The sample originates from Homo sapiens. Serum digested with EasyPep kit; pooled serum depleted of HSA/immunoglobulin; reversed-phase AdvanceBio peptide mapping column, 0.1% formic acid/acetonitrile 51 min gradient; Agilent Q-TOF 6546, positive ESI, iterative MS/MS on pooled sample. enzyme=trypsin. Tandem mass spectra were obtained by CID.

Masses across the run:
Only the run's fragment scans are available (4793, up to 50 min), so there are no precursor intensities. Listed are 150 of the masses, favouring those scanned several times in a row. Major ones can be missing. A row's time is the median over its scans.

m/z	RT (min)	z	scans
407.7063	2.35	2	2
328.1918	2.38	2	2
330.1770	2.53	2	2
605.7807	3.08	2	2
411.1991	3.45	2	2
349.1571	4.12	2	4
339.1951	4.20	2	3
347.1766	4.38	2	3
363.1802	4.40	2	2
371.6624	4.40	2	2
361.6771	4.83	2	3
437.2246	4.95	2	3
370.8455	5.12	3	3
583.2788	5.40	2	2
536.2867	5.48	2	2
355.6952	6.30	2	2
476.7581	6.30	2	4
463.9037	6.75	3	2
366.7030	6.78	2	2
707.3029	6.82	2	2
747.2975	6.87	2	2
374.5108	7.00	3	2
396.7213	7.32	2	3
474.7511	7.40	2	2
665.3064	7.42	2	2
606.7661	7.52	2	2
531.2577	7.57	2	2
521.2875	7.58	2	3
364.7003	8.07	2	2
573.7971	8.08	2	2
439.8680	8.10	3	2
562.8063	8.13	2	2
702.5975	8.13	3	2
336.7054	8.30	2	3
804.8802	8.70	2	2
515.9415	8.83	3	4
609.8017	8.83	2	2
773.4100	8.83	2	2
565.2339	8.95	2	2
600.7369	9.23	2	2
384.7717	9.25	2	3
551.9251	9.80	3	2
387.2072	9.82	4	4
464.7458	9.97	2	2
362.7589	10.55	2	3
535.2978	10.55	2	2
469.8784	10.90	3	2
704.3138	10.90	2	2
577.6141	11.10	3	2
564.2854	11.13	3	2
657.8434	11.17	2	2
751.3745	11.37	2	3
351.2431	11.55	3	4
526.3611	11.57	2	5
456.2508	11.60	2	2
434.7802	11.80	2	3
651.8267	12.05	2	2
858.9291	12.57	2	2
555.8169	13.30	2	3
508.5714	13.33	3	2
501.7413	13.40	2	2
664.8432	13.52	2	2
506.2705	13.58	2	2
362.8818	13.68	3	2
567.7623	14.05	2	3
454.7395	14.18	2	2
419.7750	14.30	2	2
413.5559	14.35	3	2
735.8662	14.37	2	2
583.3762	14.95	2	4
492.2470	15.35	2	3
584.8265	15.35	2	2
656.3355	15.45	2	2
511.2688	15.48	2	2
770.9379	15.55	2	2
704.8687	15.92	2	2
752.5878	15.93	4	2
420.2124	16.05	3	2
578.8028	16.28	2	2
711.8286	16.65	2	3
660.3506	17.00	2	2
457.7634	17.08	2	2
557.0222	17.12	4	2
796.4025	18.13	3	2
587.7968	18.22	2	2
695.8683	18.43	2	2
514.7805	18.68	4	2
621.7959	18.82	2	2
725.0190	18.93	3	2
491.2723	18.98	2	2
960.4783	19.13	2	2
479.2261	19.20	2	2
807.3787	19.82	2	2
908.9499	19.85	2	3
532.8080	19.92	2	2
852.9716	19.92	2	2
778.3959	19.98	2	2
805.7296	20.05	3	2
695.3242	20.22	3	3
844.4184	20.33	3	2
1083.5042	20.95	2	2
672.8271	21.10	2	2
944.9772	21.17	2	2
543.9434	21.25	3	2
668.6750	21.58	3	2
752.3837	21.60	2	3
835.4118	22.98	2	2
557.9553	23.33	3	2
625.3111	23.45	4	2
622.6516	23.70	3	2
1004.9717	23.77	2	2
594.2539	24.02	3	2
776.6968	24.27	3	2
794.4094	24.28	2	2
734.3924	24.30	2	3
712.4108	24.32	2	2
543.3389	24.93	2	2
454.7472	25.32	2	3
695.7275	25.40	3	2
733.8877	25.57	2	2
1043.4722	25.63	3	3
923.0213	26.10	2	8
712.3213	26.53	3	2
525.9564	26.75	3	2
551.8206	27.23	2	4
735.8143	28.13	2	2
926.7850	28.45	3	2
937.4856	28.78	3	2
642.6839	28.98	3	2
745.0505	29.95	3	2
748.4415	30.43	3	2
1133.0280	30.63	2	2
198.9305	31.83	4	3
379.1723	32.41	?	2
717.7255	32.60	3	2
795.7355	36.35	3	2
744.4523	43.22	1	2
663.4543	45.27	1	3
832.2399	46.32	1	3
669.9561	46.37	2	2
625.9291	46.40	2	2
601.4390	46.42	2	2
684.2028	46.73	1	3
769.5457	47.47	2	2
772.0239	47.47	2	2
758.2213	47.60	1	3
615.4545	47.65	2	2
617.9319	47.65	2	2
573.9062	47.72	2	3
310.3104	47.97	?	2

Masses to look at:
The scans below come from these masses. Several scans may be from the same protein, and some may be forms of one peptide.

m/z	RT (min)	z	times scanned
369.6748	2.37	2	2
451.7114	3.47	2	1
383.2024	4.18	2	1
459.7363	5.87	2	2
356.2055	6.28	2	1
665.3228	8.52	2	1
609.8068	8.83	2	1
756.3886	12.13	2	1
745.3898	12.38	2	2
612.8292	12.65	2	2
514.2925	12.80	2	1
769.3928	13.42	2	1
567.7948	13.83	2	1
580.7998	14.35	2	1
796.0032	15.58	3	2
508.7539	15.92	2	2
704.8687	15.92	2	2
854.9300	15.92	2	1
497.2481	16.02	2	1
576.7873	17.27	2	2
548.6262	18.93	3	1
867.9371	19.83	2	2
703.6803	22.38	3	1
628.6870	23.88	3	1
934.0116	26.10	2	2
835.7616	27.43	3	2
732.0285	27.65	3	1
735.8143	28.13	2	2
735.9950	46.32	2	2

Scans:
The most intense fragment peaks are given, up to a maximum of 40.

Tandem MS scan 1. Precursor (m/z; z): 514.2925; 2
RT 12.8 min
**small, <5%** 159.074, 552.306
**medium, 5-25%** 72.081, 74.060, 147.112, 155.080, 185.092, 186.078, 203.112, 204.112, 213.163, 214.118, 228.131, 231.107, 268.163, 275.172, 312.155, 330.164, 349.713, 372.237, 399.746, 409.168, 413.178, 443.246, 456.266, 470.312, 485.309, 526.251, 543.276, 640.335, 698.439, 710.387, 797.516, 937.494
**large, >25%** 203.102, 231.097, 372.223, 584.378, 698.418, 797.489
What it could be:
#1 TEVNVLPGAK [99%]
Source protein: Inter-alpha-trypsin inhibitor heavy chain H2 (ITIH2, P19823)
Matched peaks: 147.11 (y1) | 275.17 (y3) | 372.22 (y4) | 485.31 (y5) | 584.38 (y6) | 698.42 (y7) | 349.71 (y7(2+)) | 797.49 (y8) | 231.10 (b2) | 330.16 (b3) | 543.28 (b5) | 312.16 (b3-H2O) | 526.25 (b5-NH3) | 74.06 (a1) | 203.10 (a2) | 155.08 (PG internal) | 214.12 (VN internal) | 268.16 (LPG internal) | 72.08 (Imm-V)

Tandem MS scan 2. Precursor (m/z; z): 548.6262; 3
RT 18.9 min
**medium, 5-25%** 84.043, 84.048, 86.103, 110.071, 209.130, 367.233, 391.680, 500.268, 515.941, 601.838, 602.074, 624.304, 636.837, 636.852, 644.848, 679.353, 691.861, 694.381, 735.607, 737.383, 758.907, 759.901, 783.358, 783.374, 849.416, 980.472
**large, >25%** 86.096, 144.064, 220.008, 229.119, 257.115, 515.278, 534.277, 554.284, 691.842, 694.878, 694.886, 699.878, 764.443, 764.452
What it could be:
#1 (+26.02)-TEVSSNHVLIYLDK [30%]
#2 other [70%]
Source protein: Alpha-2-macroglobulin (A2M, P01023), if the peptide is right
Matched peaks: 764.45 (y6) | 644.85 (y11(2+)) | 694.38 (y12(2+)) | 758.91 (y13(2+)) | 257.12 (b2) | 691.86 (b12(2+)) | 229.12 (a2) | 86.10 (Imm-L/I) | 110.07 (Imm-H)

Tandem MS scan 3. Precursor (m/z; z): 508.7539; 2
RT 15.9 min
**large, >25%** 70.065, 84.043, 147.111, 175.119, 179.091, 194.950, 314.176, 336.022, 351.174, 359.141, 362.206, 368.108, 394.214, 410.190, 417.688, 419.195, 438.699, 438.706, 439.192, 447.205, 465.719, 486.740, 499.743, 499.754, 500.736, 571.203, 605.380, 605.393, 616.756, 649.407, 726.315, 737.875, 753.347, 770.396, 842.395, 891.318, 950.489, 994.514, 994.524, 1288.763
What it could be: unassigned

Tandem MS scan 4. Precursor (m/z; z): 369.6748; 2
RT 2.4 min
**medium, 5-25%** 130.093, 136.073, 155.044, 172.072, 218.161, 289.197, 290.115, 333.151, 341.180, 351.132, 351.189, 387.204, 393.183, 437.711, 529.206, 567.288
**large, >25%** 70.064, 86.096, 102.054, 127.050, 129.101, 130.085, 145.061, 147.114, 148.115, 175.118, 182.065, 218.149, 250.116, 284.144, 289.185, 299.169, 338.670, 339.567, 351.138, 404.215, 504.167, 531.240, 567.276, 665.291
What it could be:
#1 GNYDAAK [99%]
Source protein: Serum amyloid A-1 protein (SAA1, P0DJI8) (or a close relative)
Matched peaks: 147.11 (y1) | 218.15 (y2) | 289.19 (y3) | 404.22 (y4) | 567.28 (y5) | 284.14 (y5(2+)) | 172.07 (b2) | 129.10 (y1-H2O) | 130.09 (y1-NH3) | 155.04 (b2-NH3) | 504.17 (b5-NH3) | 136.07 (Imm-Y)

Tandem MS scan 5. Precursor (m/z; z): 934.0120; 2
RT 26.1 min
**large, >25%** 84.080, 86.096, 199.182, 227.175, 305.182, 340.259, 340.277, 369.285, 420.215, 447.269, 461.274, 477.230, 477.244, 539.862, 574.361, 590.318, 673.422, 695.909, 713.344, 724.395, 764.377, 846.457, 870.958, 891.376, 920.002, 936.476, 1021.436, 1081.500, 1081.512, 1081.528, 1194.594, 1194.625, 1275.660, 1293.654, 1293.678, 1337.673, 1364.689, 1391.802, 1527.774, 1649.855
What it could be:
#1 LLIYAVLPTGDVIGDSAK and a sodium ion in place of a proton (+21.982 Da), position not fixed by the fragments [90%]
Source protein: Alpha-2-macroglobulin (A2M, P01023)
Matched peaks: 305.18 (y3) | 420.22 (y4) | 477.23 (y5) | 590.32 (y6) | 1081.51 (y11) | 1194.59 (y12) | 1293.68 (y13) | 1364.69 (y14) | 1527.77 (y15) | 764.38 (y15(2+)) | 227.18 (b2) | 340.26 (b3) | 574.36 (b5) | 673.42 (b6) | 1649.86 (b16) | 1275.66 (y13-H2O) | 199.18 (a2) | 461.27 (LIYA internal) | 84.08 (Imm-K-NH3) | 86.10 (Imm-L/I)

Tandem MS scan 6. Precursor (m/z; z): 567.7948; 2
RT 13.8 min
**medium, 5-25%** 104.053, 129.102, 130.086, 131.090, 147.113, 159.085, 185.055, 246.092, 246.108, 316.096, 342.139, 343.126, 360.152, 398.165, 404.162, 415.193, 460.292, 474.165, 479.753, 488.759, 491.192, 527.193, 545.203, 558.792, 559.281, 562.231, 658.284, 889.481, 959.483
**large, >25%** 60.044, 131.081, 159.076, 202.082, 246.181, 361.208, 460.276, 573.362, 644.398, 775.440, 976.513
What it could be:
#1 SASNMAIVDVK [99%]
Source protein: Alpha-2-macroglobulin (A2M, P01023)
Matched peaks: 147.11 (y1) | 246.18 (y2) | 361.21 (y3) | 460.28 (y4) | 573.36 (y5) | 644.40 (y6) | 775.44 (y7) | 889.48 (y8) | 976.51 (y9) | 488.76 (y9(2+)) | 159.08 (b2) | 246.11 (b3) | 360.15 (b4) | 491.19 (b5) | 562.23 (b6) | 129.10 (y1-H2O) | 130.09 (y1-NH3) | 959.48 (y9-NH3) | 479.75 (y9-H2O(2+)) | 342.14 (b4-H2O) | 343.13 (b4-NH3) | 474.17 (b5-NH3) | 545.20 (b6-NH3) | 658.28 (b7-NH3) | 60.04 (a1) | 131.08 (a2) | 558.79 (precursor-H2O(2+)) | 559.28 (precursor-NH3(2+)) | 202.08 (SN internal) | 246.09 (NM internal) | 404.16 (ASNM internal) | 104.05 (Imm-M)

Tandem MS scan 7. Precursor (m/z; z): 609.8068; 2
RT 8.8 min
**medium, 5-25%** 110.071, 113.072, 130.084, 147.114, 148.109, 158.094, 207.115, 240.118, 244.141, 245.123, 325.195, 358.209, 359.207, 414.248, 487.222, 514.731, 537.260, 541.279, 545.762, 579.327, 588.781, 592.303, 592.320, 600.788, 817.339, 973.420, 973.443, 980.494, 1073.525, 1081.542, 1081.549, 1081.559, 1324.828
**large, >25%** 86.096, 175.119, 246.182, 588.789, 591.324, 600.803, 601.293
What it could be:
#1 HTLNQIDEVK + a sodium ion in place of a proton (+21.982 Da) (site open) [30%]
#2 other [70%]
Source protein: Alpha-2-HS-glycoprotein (AHSG, P02765), if the peptide is right
Matched peaks: 147.11 (y1) | 246.18 (y2) | 980.49 (y8) | 1081.55 (y9) | 541.28 (y9(2+)) | 973.44 (b8) | 487.22 (b8(2+)) | 130.08 (y1-NH3) | 600.80 (precursor-H2O(2+)) | 601.29 (precursor-NH3(2+)) | 86.10 (Imm-L/I) | 110.07 (Imm-H)

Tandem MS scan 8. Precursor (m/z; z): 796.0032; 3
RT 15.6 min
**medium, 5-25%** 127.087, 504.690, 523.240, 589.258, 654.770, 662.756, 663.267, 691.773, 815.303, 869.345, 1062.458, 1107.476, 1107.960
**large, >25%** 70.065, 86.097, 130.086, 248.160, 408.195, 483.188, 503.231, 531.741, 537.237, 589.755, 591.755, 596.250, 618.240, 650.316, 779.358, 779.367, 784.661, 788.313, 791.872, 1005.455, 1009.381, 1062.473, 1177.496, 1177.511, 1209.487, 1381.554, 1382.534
What it could be:
#1 ATFGC(+57.02)HDGYSLDGPEEIEC(+57.02)TK [99%]
Source protein: Beta-2-glycoprotein 1 (APOH, P02749)
Matched peaks: 248.16 (y2) | 408.20 (y3) | 537.24 (y4) | 650.32 (y5) | 779.36 (y6) | 1005.46 (y8) | 503.23 (y8(2+)) | 1062.47 (y9) | 531.74 (y9(2+)) | 1177.51 (y10) | 589.26 (y10(2+)) | 1107.48 (y19(2+)) | 1009.38 (b9) | 1209.49 (b11) | 662.76 (b12(2+)) | 1381.55 (b13) | 130.09 (y1-NH3) | 596.25 (b11-H2O(2+)) | 70.07 (Imm-P) | 86.10 (Imm-L/I) | 589.76 (y10(2+)+i)

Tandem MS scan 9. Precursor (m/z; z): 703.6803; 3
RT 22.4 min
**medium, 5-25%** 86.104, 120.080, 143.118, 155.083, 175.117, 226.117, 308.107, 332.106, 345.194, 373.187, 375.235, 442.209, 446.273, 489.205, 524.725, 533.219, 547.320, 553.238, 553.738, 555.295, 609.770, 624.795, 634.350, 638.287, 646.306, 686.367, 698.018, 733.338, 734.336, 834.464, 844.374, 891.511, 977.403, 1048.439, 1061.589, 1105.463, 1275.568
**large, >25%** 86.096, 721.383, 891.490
What it could be:
#1 (+26.02)-AGAFC(+57.02)LSEDAGLGISSTASLR [55%]
#2 other [45%]
Source protein: Alpha-2-macroglobulin (A2M, P01023) (or a close relative), if the peptide is right
Matched peaks: 175.12 (y1) | 375.24 (y3) | 446.27 (y4) | 547.32 (y5) | 634.35 (y6) | 721.38 (y7) | 834.46 (y8) | 891.49 (y9) | 1061.59 (y11) | 155.08 (b2) | 226.12 (b3) | 373.19 (b4) | 533.22 (b5) | 646.31 (b6) | 733.34 (b7) | 977.40 (b9) | 1048.44 (b10) | 1105.46 (b11) | 1275.57 (b13) | 844.37 (b8-H2O) | 345.19 (a4) | 308.11 (FC(+57.02) internal) | 332.11 (SED internal) | 86.10 (Imm-L/I) | 120.08 (Imm-F)

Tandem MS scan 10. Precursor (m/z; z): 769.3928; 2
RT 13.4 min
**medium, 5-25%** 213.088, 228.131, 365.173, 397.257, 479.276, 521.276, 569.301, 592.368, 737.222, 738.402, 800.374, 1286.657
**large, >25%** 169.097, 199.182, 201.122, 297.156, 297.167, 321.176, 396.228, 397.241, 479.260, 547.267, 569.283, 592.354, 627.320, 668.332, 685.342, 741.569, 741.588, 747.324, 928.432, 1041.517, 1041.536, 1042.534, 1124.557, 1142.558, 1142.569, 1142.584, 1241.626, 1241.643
What it could be:
#1 (+26.02)-AAQVTIQSSGTFSSK [85%]
#2 other [15%]
Source protein: Alpha-2-macroglobulin (A2M, P01023)
Matched peaks: 321.18 (y3) | 569.30 (y5) | 800.37 (y8) | 928.43 (y9) | 1041.52 (y10) | 1142.57 (y11) | 1241.64 (y12) | 685.34 (y13(2+)) | 169.10 (b2) | 297.16 (b3) | 396.23 (b4) | 738.40 (b7) | 1124.56 (y11-H2O) | 479.26 (b5-H2O) | 592.35 (b6-H2O) | 1286.66 (b13-H2O) | 201.12 (VT internal)

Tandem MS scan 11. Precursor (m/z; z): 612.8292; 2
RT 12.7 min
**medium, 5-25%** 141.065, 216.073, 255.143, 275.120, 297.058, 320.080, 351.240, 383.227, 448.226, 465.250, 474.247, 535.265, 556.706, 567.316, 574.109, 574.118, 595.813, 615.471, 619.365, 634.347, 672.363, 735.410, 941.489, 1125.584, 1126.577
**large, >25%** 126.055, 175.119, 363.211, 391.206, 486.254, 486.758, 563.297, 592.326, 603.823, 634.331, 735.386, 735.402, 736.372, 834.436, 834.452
What it could be:
#1 VPGHVTVSIC(+57.02)R [99%]
Source protein: Alpha-2-macroglobulin (A2M, P01023)
Matched peaks: 175.12 (y1) | 448.23 (y3) | 535.27 (y4) | 634.33 (y5) | 735.39 (y6) | 834.45 (y7) | 486.25 (y8(2+)) | 1125.58 (y10) | 563.30 (y10(2+)) | 391.21 (b4) | 363.21 (a4) | 603.82 (precursor-H2O(2+))

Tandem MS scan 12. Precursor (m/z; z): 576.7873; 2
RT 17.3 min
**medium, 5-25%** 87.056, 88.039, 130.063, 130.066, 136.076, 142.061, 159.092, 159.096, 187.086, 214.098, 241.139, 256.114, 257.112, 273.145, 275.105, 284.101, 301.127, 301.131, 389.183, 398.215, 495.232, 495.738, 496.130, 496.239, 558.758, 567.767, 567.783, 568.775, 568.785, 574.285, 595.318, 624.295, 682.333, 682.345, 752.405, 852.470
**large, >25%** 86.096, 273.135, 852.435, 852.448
What it could be:
#1 NWGLSVYADK [99%]
Source protein: Alpha-1-acid glycoprotein 1 (ORM1, P02763)
Matched peaks: 496.24 (y4) | 595.32 (y5) | 682.35 (y6) | 398.22 (y7(2+)) | 852.45 (y8) | 301.13 (b2) | 284.10 (b2-NH3) | 87.06 (a1) | 273.14 (a2) | 567.78 (precursor-H2O(2+)) | 86.10 (Imm-L/I) | 88.04 (Imm-D) | 136.08 (Imm-Y) | 159.09 (Imm-W)

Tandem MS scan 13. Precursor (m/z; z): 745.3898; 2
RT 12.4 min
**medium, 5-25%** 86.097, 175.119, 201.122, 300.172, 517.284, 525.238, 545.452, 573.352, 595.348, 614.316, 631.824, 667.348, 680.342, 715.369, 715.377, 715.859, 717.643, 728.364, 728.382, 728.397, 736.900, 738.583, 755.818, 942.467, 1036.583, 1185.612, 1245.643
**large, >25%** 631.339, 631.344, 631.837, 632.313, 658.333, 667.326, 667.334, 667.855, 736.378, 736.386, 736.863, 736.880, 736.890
What it could be: unassigned

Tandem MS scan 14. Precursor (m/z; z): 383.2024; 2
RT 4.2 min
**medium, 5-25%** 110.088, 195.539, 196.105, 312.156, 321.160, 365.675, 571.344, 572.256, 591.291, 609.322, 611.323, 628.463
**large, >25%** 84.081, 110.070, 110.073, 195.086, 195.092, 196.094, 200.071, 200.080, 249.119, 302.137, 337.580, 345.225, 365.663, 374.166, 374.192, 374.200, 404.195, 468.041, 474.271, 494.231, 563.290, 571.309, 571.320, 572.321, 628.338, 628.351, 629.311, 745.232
What it could be:
#1 HGPEGLR [99%]
Source protein: Alpha-2-macroglobulin (A2M, P01023)
Matched peaks: 345.23 (y3) | 474.27 (y4) | 571.32 (y5) | 628.34 (y6) | 195.09 (b2) | 591.29 (b6) | 611.32 (y6-NH3) | 563.29 (a6) | 374.20 (precursor-H2O(2+)) | 110.07 (Imm-H)

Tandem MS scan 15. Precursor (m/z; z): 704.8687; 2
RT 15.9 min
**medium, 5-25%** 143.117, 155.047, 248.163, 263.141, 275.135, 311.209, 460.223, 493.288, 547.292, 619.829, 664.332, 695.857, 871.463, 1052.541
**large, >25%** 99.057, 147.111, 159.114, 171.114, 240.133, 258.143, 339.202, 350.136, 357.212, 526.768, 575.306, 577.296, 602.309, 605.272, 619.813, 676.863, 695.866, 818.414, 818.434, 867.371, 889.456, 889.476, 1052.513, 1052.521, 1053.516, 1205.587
What it could be:
#1 GLSVYADKPETTK [99%]
Source protein: Alpha-1-acid glycoprotein 1 (ORM1, P02763)
Matched peaks: 147.11 (y1) | 248.16 (y2) | 575.31 (y5) | 818.43 (y7) | 889.46 (y8) | 1052.52 (y9) | 526.77 (y9(2+)) | 619.81 (y11(2+)) | 171.11 (b2) | 258.14 (b3) | 357.21 (b4) | 871.46 (y8-H2O) | 240.13 (b3-H2O) | 339.20 (b4-H2O) | 143.12 (a2) | 695.87 (precursor-H2O(2+))

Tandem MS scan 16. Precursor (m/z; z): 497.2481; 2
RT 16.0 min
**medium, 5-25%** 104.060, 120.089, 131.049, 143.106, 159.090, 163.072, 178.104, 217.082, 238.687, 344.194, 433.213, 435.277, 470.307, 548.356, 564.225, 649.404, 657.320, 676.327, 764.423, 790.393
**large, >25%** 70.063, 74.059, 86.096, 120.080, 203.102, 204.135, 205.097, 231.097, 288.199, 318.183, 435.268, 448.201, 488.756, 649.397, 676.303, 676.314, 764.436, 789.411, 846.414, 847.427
What it could be:
#1 FGLLDEDGK [99%]
Source protein: Complement C4-B (C4B, P0C0L5) (or a close relative)
Matched peaks: 204.14 (y2) | 448.20 (y4) | 676.31 (y6) | 789.41 (y7) | 846.41 (y8) | 205.10 (b2) | 318.18 (b3) | 657.32 (b6-H2O) | 86.10 (Imm-L/I) | 120.08 (Imm-F)

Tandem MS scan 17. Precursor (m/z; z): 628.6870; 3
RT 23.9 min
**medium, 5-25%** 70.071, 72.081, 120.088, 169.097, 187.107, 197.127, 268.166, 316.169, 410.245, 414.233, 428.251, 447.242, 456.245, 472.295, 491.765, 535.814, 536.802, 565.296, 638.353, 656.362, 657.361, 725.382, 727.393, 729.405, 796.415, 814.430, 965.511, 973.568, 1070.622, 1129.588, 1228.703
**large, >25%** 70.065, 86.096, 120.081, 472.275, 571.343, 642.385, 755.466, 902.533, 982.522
What it could be:
#1 VSVQLEASPAFLAVPVEK [99%]
Source protein: Alpha-2-macroglobulin (A2M, P01023)
Matched peaks: 472.28 (y4) | 571.34 (y5) | 642.39 (y6) | 755.47 (y7) | 902.53 (y8) | 973.57 (y9) | 1070.62 (y10) | 535.81 (y10(2+)) | 1228.70 (y12) | 187.11 (b2) | 414.23 (b4) | 656.36 (b6) | 727.39 (b7) | 814.43 (b8) | 982.52 (b10) | 1129.59 (b11) | 169.10 (b2-H2O) | 268.17 (b3-H2O) | 638.35 (b6-H2O) | 796.42 (b8-H2O) | 197.13 (VP internal) | 428.25 (SVQL internal) | 70.07 (Imm-P) | 72.08 (Imm-V) | 86.10 (Imm-L/I) | 120.08 (Imm-F)

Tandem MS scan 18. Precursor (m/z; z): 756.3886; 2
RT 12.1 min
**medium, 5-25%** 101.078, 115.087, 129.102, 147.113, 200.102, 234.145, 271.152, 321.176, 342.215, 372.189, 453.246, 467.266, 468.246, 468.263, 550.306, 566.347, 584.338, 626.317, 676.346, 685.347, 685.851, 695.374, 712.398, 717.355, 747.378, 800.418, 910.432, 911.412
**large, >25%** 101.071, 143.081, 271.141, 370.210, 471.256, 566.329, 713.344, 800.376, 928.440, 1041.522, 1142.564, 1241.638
Against scan 10, the neutral mass is about 26.01 Da lighter. The peaks in common include that scan's y3, y8, y9, y10, y11, y12 and y13(2+). Shifted by that mass: that scan's b3 to 271.14, b4 to 370.21, b7 to 712.40.
What it could be:
#1 AAQVTIQSSGTFSSK [99%]
Source protein: Alpha-2-macroglobulin (A2M, P01023)
Matched peaks: 147.11 (y1) | 234.15 (y2) | 321.18 (y3) | 468.25 (y4) | 626.32 (y6) | 713.34 (y7) | 800.38 (y8) | 928.44 (y9) | 1041.52 (y10) | 1142.56 (y11) | 1241.64 (y12) | 685.35 (y13(2+)) | 143.08 (b2) | 271.14 (b3) | 370.21 (b4) | 471.26 (b5) | 584.34 (b6) | 712.40 (b7) | 129.10 (y1-H2O) | 910.43 (y9-H2O) | 911.41 (y9-NH3) | 676.35 (y13-H2O(2+)) | 453.25 (b5-H2O) | 566.33 (b6-H2O) | 695.37 (b7-NH3) | 115.09 (a2) | 342.22 (a4) | 747.38 (precursor-H2O(2+)) | 200.10 (AQ internal) | 101.07 (Imm-Q) | 685.85 (y13(2+)+i)

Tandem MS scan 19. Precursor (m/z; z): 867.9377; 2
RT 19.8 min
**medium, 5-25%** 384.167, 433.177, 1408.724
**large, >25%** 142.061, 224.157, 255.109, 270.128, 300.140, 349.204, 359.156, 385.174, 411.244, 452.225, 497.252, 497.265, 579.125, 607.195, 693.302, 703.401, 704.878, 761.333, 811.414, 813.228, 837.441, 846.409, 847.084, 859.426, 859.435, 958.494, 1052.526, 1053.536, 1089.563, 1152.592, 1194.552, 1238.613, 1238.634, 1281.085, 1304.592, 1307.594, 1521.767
What it could be:
#1 (+26.02)-NWGLSVYADKPETTK [85%]
#2 other [15%]
Source protein: Alpha-1-acid glycoprotein 1 (ORM1, P02763)
Matched peaks: 349.20 (y3) | 703.40 (y6) | 1052.53 (y9) | 1238.63 (y11) | 1408.72 (y13) | 704.88 (y13(2+)) | 384.17 (b3) | 497.25 (b4) | 846.41 (b7) | 859.43 (precursor-NH3(2+)) | 1053.54 (y9+i)

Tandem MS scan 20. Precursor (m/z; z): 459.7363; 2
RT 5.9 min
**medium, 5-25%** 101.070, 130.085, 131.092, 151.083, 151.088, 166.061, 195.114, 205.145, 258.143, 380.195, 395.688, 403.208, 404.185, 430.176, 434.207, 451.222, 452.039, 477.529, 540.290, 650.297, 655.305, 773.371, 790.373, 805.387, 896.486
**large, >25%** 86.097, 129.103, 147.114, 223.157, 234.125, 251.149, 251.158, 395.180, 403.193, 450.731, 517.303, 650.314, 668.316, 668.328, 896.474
What it could be:
#1 LHELQEK plus a sodium ion in place of a proton (+21.982 Da), site not determined [90%]
Source protein: Apolipoprotein A-I (APOA1, P02647)
Matched peaks: 147.11 (y1) | 668.33 (y5) | 805.39 (y6) | 403.19 (y6(2+)) | 251.15 (b2) | 380.20 (b3) | 129.10 (y1-H2O) | 130.09 (y1-NH3) | 650.31 (y5-H2O) | 223.16 (a2) | 450.73 (precursor-H2O(2+)) | 451.22 (precursor-NH3(2+)) | 86.10 (Imm-L/I) | 101.07 (Imm-Q)

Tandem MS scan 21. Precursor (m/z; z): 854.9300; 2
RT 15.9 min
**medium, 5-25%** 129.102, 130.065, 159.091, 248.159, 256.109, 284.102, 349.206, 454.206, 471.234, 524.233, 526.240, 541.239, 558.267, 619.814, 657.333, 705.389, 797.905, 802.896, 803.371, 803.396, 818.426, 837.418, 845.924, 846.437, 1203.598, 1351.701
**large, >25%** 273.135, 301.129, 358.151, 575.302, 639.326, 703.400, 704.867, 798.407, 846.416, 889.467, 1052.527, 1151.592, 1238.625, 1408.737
Compared with scan 19, this peptide measures about 26.02 Da lighter. Shared peaks include that scan's y3, y6, y9, y11, y13 and y13(2+). Moved by the same mass: scan 19's b3 to 358.15, b4 to 471.23.
What it could be:
#1 NWGLSVYADKPETTK [99%]
Source protein: Alpha-1-acid glycoprotein 1 (ORM1, P02763)
Matched peaks: 248.16 (y2) | 349.21 (y3) | 575.30 (y5) | 703.40 (y6) | 818.43 (y7) | 889.47 (y8) | 1052.53 (y9) | 1151.59 (y10) | 1238.63 (y11) | 619.81 (y11(2+)) | 1351.70 (y12) | 1408.74 (y13) | 704.87 (y13(2+)) | 797.91 (y14(2+)) | 301.13 (b2) | 358.15 (b3) | 471.23 (b4) | 558.27 (b5) | 657.33 (b6) | 129.10 (y1-H2O) | 284.10 (b2-NH3) | 454.21 (b4-NH3) | 541.24 (b5-NH3) | 639.33 (b6-H2O) | 803.37 (b7-NH3) | 273.14 (a2) | 845.92 (precursor-H2O(2+)) | 846.42 (precursor-NH3(2+)) | 159.09 (Imm-W)

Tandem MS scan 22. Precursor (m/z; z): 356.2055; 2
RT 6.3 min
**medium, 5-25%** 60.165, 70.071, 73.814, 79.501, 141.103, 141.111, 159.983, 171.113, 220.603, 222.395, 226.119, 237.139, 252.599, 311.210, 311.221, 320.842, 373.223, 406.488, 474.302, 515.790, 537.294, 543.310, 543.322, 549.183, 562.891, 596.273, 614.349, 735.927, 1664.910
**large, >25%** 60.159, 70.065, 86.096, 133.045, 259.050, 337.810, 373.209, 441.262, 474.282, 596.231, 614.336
What it could be:
#1 PAGLPEK [90%]
Source protein: Serum amyloid A-1 protein (SAA1, P0DJI8) (or a close relative)
Matched peaks: 373.21 (y3) | 543.31 (y5) | 614.35 (y6) | 226.12 (b3) | 141.10 (a2) | 70.07 (Imm-P) | 86.10 (Imm-L/I)

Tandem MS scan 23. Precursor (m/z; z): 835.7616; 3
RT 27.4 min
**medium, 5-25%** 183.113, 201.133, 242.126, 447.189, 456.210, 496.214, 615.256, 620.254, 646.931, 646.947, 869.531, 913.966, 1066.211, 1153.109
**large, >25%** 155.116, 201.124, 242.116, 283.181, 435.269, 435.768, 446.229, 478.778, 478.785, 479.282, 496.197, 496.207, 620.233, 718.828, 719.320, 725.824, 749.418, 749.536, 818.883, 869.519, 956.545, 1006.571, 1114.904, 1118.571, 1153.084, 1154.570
What it could be:
#1 VTASDPLDTLGSEGALSPGGVASLLR + a sodium ion in place of a proton (+21.982 Da) (site open) [40%]
#2 other [60%]
Source protein: Complement C4-B (C4B, P0C0L5) (or a close relative), if the peptide is right
Matched peaks: 869.52 (y9) | 435.27 (y9(2+)) | 956.55 (y10) | 478.78 (y10(2+)) | 1153.08 (y24(2+)) | 201.12 (b2) | 496.20 (b5) | 183.11 (b2-H2O)

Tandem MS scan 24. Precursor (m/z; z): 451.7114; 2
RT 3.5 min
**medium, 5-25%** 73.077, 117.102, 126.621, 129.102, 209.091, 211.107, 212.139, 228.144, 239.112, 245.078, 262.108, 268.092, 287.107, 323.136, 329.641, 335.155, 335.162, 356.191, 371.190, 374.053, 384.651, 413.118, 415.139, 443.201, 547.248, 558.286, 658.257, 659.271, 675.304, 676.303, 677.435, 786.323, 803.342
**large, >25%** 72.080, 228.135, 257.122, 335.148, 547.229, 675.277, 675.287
What it could be:
#1 VQQPDC(+57.02)R [95%]
Source protein: Complement C4-B (C4B, P0C0L5) (or a close relative)
Matched peaks: 335.15 (y2) | 547.23 (y4) | 675.29 (y5) | 803.34 (y6) | 228.14 (b2) | 356.19 (b3) | 658.26 (y5-NH3) | 786.32 (y6-NH3) | 211.11 (b2-NH3) | 443.20 (precursor-NH3(2+)) | 257.12 (QQ internal) | 72.08 (Imm-V)

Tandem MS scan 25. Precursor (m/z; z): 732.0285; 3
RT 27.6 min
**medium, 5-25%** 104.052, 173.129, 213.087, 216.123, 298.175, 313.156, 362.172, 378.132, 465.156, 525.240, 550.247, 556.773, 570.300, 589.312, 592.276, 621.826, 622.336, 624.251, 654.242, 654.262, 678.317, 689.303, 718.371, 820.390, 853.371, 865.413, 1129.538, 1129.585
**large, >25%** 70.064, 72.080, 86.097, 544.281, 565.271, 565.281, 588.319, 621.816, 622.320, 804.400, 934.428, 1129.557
What it could be:
#1 SIFQDDFVIPDISEPGTWK [85%]
#2 other [15%]
Source protein: Complement C4-B (C4B, P0C0L5) (or a close relative)
Matched peaks: 588.32 (y5) | 804.40 (y7) | 1129.56 (y10) | 565.28 (y10(2+)) | 621.83 (y11(2+)) | 853.37 (b7) | 570.30 (y5-H2O) | 556.77 (y10-NH3(2+)) | 934.43 (b8-H2O) | 173.13 (a2) | 213.09 (PD internal) | 362.17 (DFV internal) | 378.13 (DDF internal) | 70.06 (Imm-P) | 72.08 (Imm-V) | 86.10 (Imm-L/I)

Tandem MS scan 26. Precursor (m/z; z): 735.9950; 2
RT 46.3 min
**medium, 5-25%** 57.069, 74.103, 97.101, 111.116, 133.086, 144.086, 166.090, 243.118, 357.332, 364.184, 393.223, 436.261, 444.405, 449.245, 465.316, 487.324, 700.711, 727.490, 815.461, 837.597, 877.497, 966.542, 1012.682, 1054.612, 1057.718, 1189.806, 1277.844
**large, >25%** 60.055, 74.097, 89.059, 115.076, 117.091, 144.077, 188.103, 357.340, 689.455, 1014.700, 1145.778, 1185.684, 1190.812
What it could be: no peptide assigned

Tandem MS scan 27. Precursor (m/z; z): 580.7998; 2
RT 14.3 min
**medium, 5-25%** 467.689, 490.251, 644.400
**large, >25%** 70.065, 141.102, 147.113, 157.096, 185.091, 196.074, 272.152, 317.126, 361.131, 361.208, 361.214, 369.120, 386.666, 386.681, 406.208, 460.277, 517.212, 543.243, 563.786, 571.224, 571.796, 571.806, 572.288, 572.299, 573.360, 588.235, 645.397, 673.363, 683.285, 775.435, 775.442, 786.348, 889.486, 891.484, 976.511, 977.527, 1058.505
Relative to scan 6, the neutral mass is about 26.01 Da heavier. The peaks in common include scan 6's y1, y3, y4, y5, y6, y7, y8 and y9. Shifted by that mass: scan 6's b2 to 185.09, b5 to 517.21, b6 to 588.24.
What it could be:
#1 (+26.02)-SASNMAIVDVK [70%]
#2 other [30%]
Source protein: Alpha-2-macroglobulin (A2M, P01023), if the peptide is right
Matched peaks: 147.11 (y1) | 361.21 (y3) | 460.28 (y4) | 573.36 (y5) | 644.40 (y6) | 775.44 (y7) | 889.49 (y8) | 976.51 (y9) | 185.09 (b2) | 517.21 (b5) | 588.24 (b6) | 571.22 (b6-NH3) | 157.10 (a2) | 571.80 (precursor-H2O(2+)) | 572.29 (precursor-NH3(2+)) | 317.13 (NMA internal) | 572.30 (precursor-H2O(2+)+i)

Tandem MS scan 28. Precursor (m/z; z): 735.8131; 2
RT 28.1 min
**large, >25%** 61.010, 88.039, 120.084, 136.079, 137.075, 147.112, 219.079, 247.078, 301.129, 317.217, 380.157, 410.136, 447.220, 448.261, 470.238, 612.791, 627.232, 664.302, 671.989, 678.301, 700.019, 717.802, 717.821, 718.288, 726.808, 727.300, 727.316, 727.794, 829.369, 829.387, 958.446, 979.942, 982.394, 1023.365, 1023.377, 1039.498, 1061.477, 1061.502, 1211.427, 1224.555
What it could be:
#1 DMYSFLEDMGLK plus a sodium ion in place of a proton (+21.982 Da), site not determined [90%]
Source protein: Alpha-2-macroglobulin (A2M, P01023)
Matched peaks: 147.11 (y1) | 317.22 (y3) | 448.26 (y4) | 1061.50 (y9) | 1224.56 (y10) | 612.79 (y10(2+)) | 678.30 (y11(2+)) | 247.08 (b2) | 410.14 (b3) | 1023.38 (b8) | 1211.43 (b10) | 88.04 (a1) | 219.08 (a2) | 726.81 (precursor-H2O(2+)) | 727.30 (precursor-NH3(2+)) | 727.32 (precursor-H2O(2+)+i)

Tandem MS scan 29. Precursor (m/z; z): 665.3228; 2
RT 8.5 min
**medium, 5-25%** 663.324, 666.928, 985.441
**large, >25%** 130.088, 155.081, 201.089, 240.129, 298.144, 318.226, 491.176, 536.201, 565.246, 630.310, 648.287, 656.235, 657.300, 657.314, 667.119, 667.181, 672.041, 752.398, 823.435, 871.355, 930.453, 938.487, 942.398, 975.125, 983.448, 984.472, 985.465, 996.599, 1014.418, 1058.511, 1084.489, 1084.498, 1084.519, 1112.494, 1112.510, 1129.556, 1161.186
What it could be: none found

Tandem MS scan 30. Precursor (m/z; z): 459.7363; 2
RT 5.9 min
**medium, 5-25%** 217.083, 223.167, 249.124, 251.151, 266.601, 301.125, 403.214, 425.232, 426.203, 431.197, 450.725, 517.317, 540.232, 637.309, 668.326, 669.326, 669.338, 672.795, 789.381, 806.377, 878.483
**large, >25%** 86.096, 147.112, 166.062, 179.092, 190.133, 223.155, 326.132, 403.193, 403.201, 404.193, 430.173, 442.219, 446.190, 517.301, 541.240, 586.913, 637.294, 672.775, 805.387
The same precursor as scan 20 and at about the same time. A modification may sit on another residue here, which would move the fragments between the two sites. Recurring here: scan 20's b2, y1, y5, y6 and y6(2+).
What it could be:
#1 LHELQEK, carrying a sodium ion in place of a proton (+21.982 Da) at an undetermined site [90%]
Source protein: Apolipoprotein A-I (APOA1, P02647)
Matched peaks: 147.11 (y1) | 517.30 (y4) | 668.33 (y5) | 805.39 (y6) | 403.19 (y6(2+)) | 251.15 (b2) | 223.16 (a2) | 86.10 (Imm-L/I)

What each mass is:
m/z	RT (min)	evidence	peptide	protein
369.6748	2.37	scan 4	GNYDAAK	SAA1 (or a close relative)
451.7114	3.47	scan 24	VQQPDC(+57.02)R	C4B (or a close relative)
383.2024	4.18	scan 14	HGPEGLR	A2M
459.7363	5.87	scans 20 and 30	LHELQEK with a sodium ion in place of a proton (+21.982 Da) (unlocalised)	APOA1
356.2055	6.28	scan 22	PAGLPEK	SAA1 (or a close relative)
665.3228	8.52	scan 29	unknown	-
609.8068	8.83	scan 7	HTLNQIDEVK with a sodium ion in place of a proton (+21.982 Da); the site is not settled (only a guess)	AHSG, if the peptide is right
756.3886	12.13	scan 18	AAQVTIQSSGTFSSK	A2M
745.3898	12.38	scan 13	unknown	-
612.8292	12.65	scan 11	VPGHVTVSIC(+57.02)R	A2M
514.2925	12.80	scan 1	TEVNVLPGAK	ITIH2
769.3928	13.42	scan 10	(+26.02)-AAQVTIQSSGTFSSK	A2M
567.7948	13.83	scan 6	SASNMAIVDVK	A2M
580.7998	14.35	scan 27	(+26.02)-SASNMAIVDVK (uncertain)	A2M, if the peptide is right
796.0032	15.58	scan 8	ATFGC(+57.02)HDGYSLDGPEEIEC(+57.02)TK	APOH
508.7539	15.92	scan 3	unknown	-
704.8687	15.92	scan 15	GLSVYADKPETTK	ORM1
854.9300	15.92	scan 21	NWGLSVYADKPETTK	ORM1
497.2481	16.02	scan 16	FGLLDEDGK	C4B (or a close relative)
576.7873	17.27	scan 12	NWGLSVYADK	ORM1
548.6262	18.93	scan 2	(+26.02)-TEVSSNHVLIYLDK (only a guess)	A2M, if the peptide is right
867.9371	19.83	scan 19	(+26.02)-NWGLSVYADKPETTK	ORM1
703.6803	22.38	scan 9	(+26.02)-AGAFC(+57.02)LSEDAGLGISSTASLR (uncertain)	A2M (or a close relative), if the peptide is right
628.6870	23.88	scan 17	VSVQLEASPAFLAVPVEK	A2M
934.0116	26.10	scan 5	LLIYAVLPTGDVIGDSAK and a sodium ion in place of a proton (+21.982 Da), position not fixed by the fragments	A2M
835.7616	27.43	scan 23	VTASDPLDTLGSEGALSPGGVASLLR plus a sodium ion in place of a proton (+21.982 Da), site not determined (only a guess)	C4B (or a close relative), if the peptide is right
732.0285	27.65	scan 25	SIFQDDFVIPDISEPGTWK	C4B (or a close relative)
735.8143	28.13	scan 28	DMYSFLEDMGLK with a sodium ion in place of a proton (+21.982 Da); the site is not settled	A2M
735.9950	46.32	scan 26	probably a PEG-type polymer or detergent, in a series 44.026 Da apart in neutral mass	-

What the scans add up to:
- Scans 4 and 22: 2 peptides of Serum amyloid A-1 protein (SAA1, P0DJI8). These scans cover residues 58-64 and 115-121 of its 122 residues. Each could also come from a close relative.
- Scans 5, 6, 10, 11, 14, 17, 18 and 28: 7 peptides of Alpha-2-macroglobulin (A2M, P01023). These scans cover residues 260-270, 540-557, 665-676, 698-704, 824-841, 1275-1289 and 1374-1384 of its 1474 residues. Scans 2, 9 and 27 may belong here too.
- Scans 12, 15, 19 and 21: 3 peptides of Alpha-1-acid glycoprotein 1 (ORM1, P02763). These scans cover residues 139-153 of its 201 residues.
- Scans 16, 24 and 25: 3 peptides of Complement C4-B (C4B, P0C0L5). These scans cover residues 196-214, 284-292 and 723-729 of its 1744 residues. Each could also come from a close relative. Scan 23 may belong here too.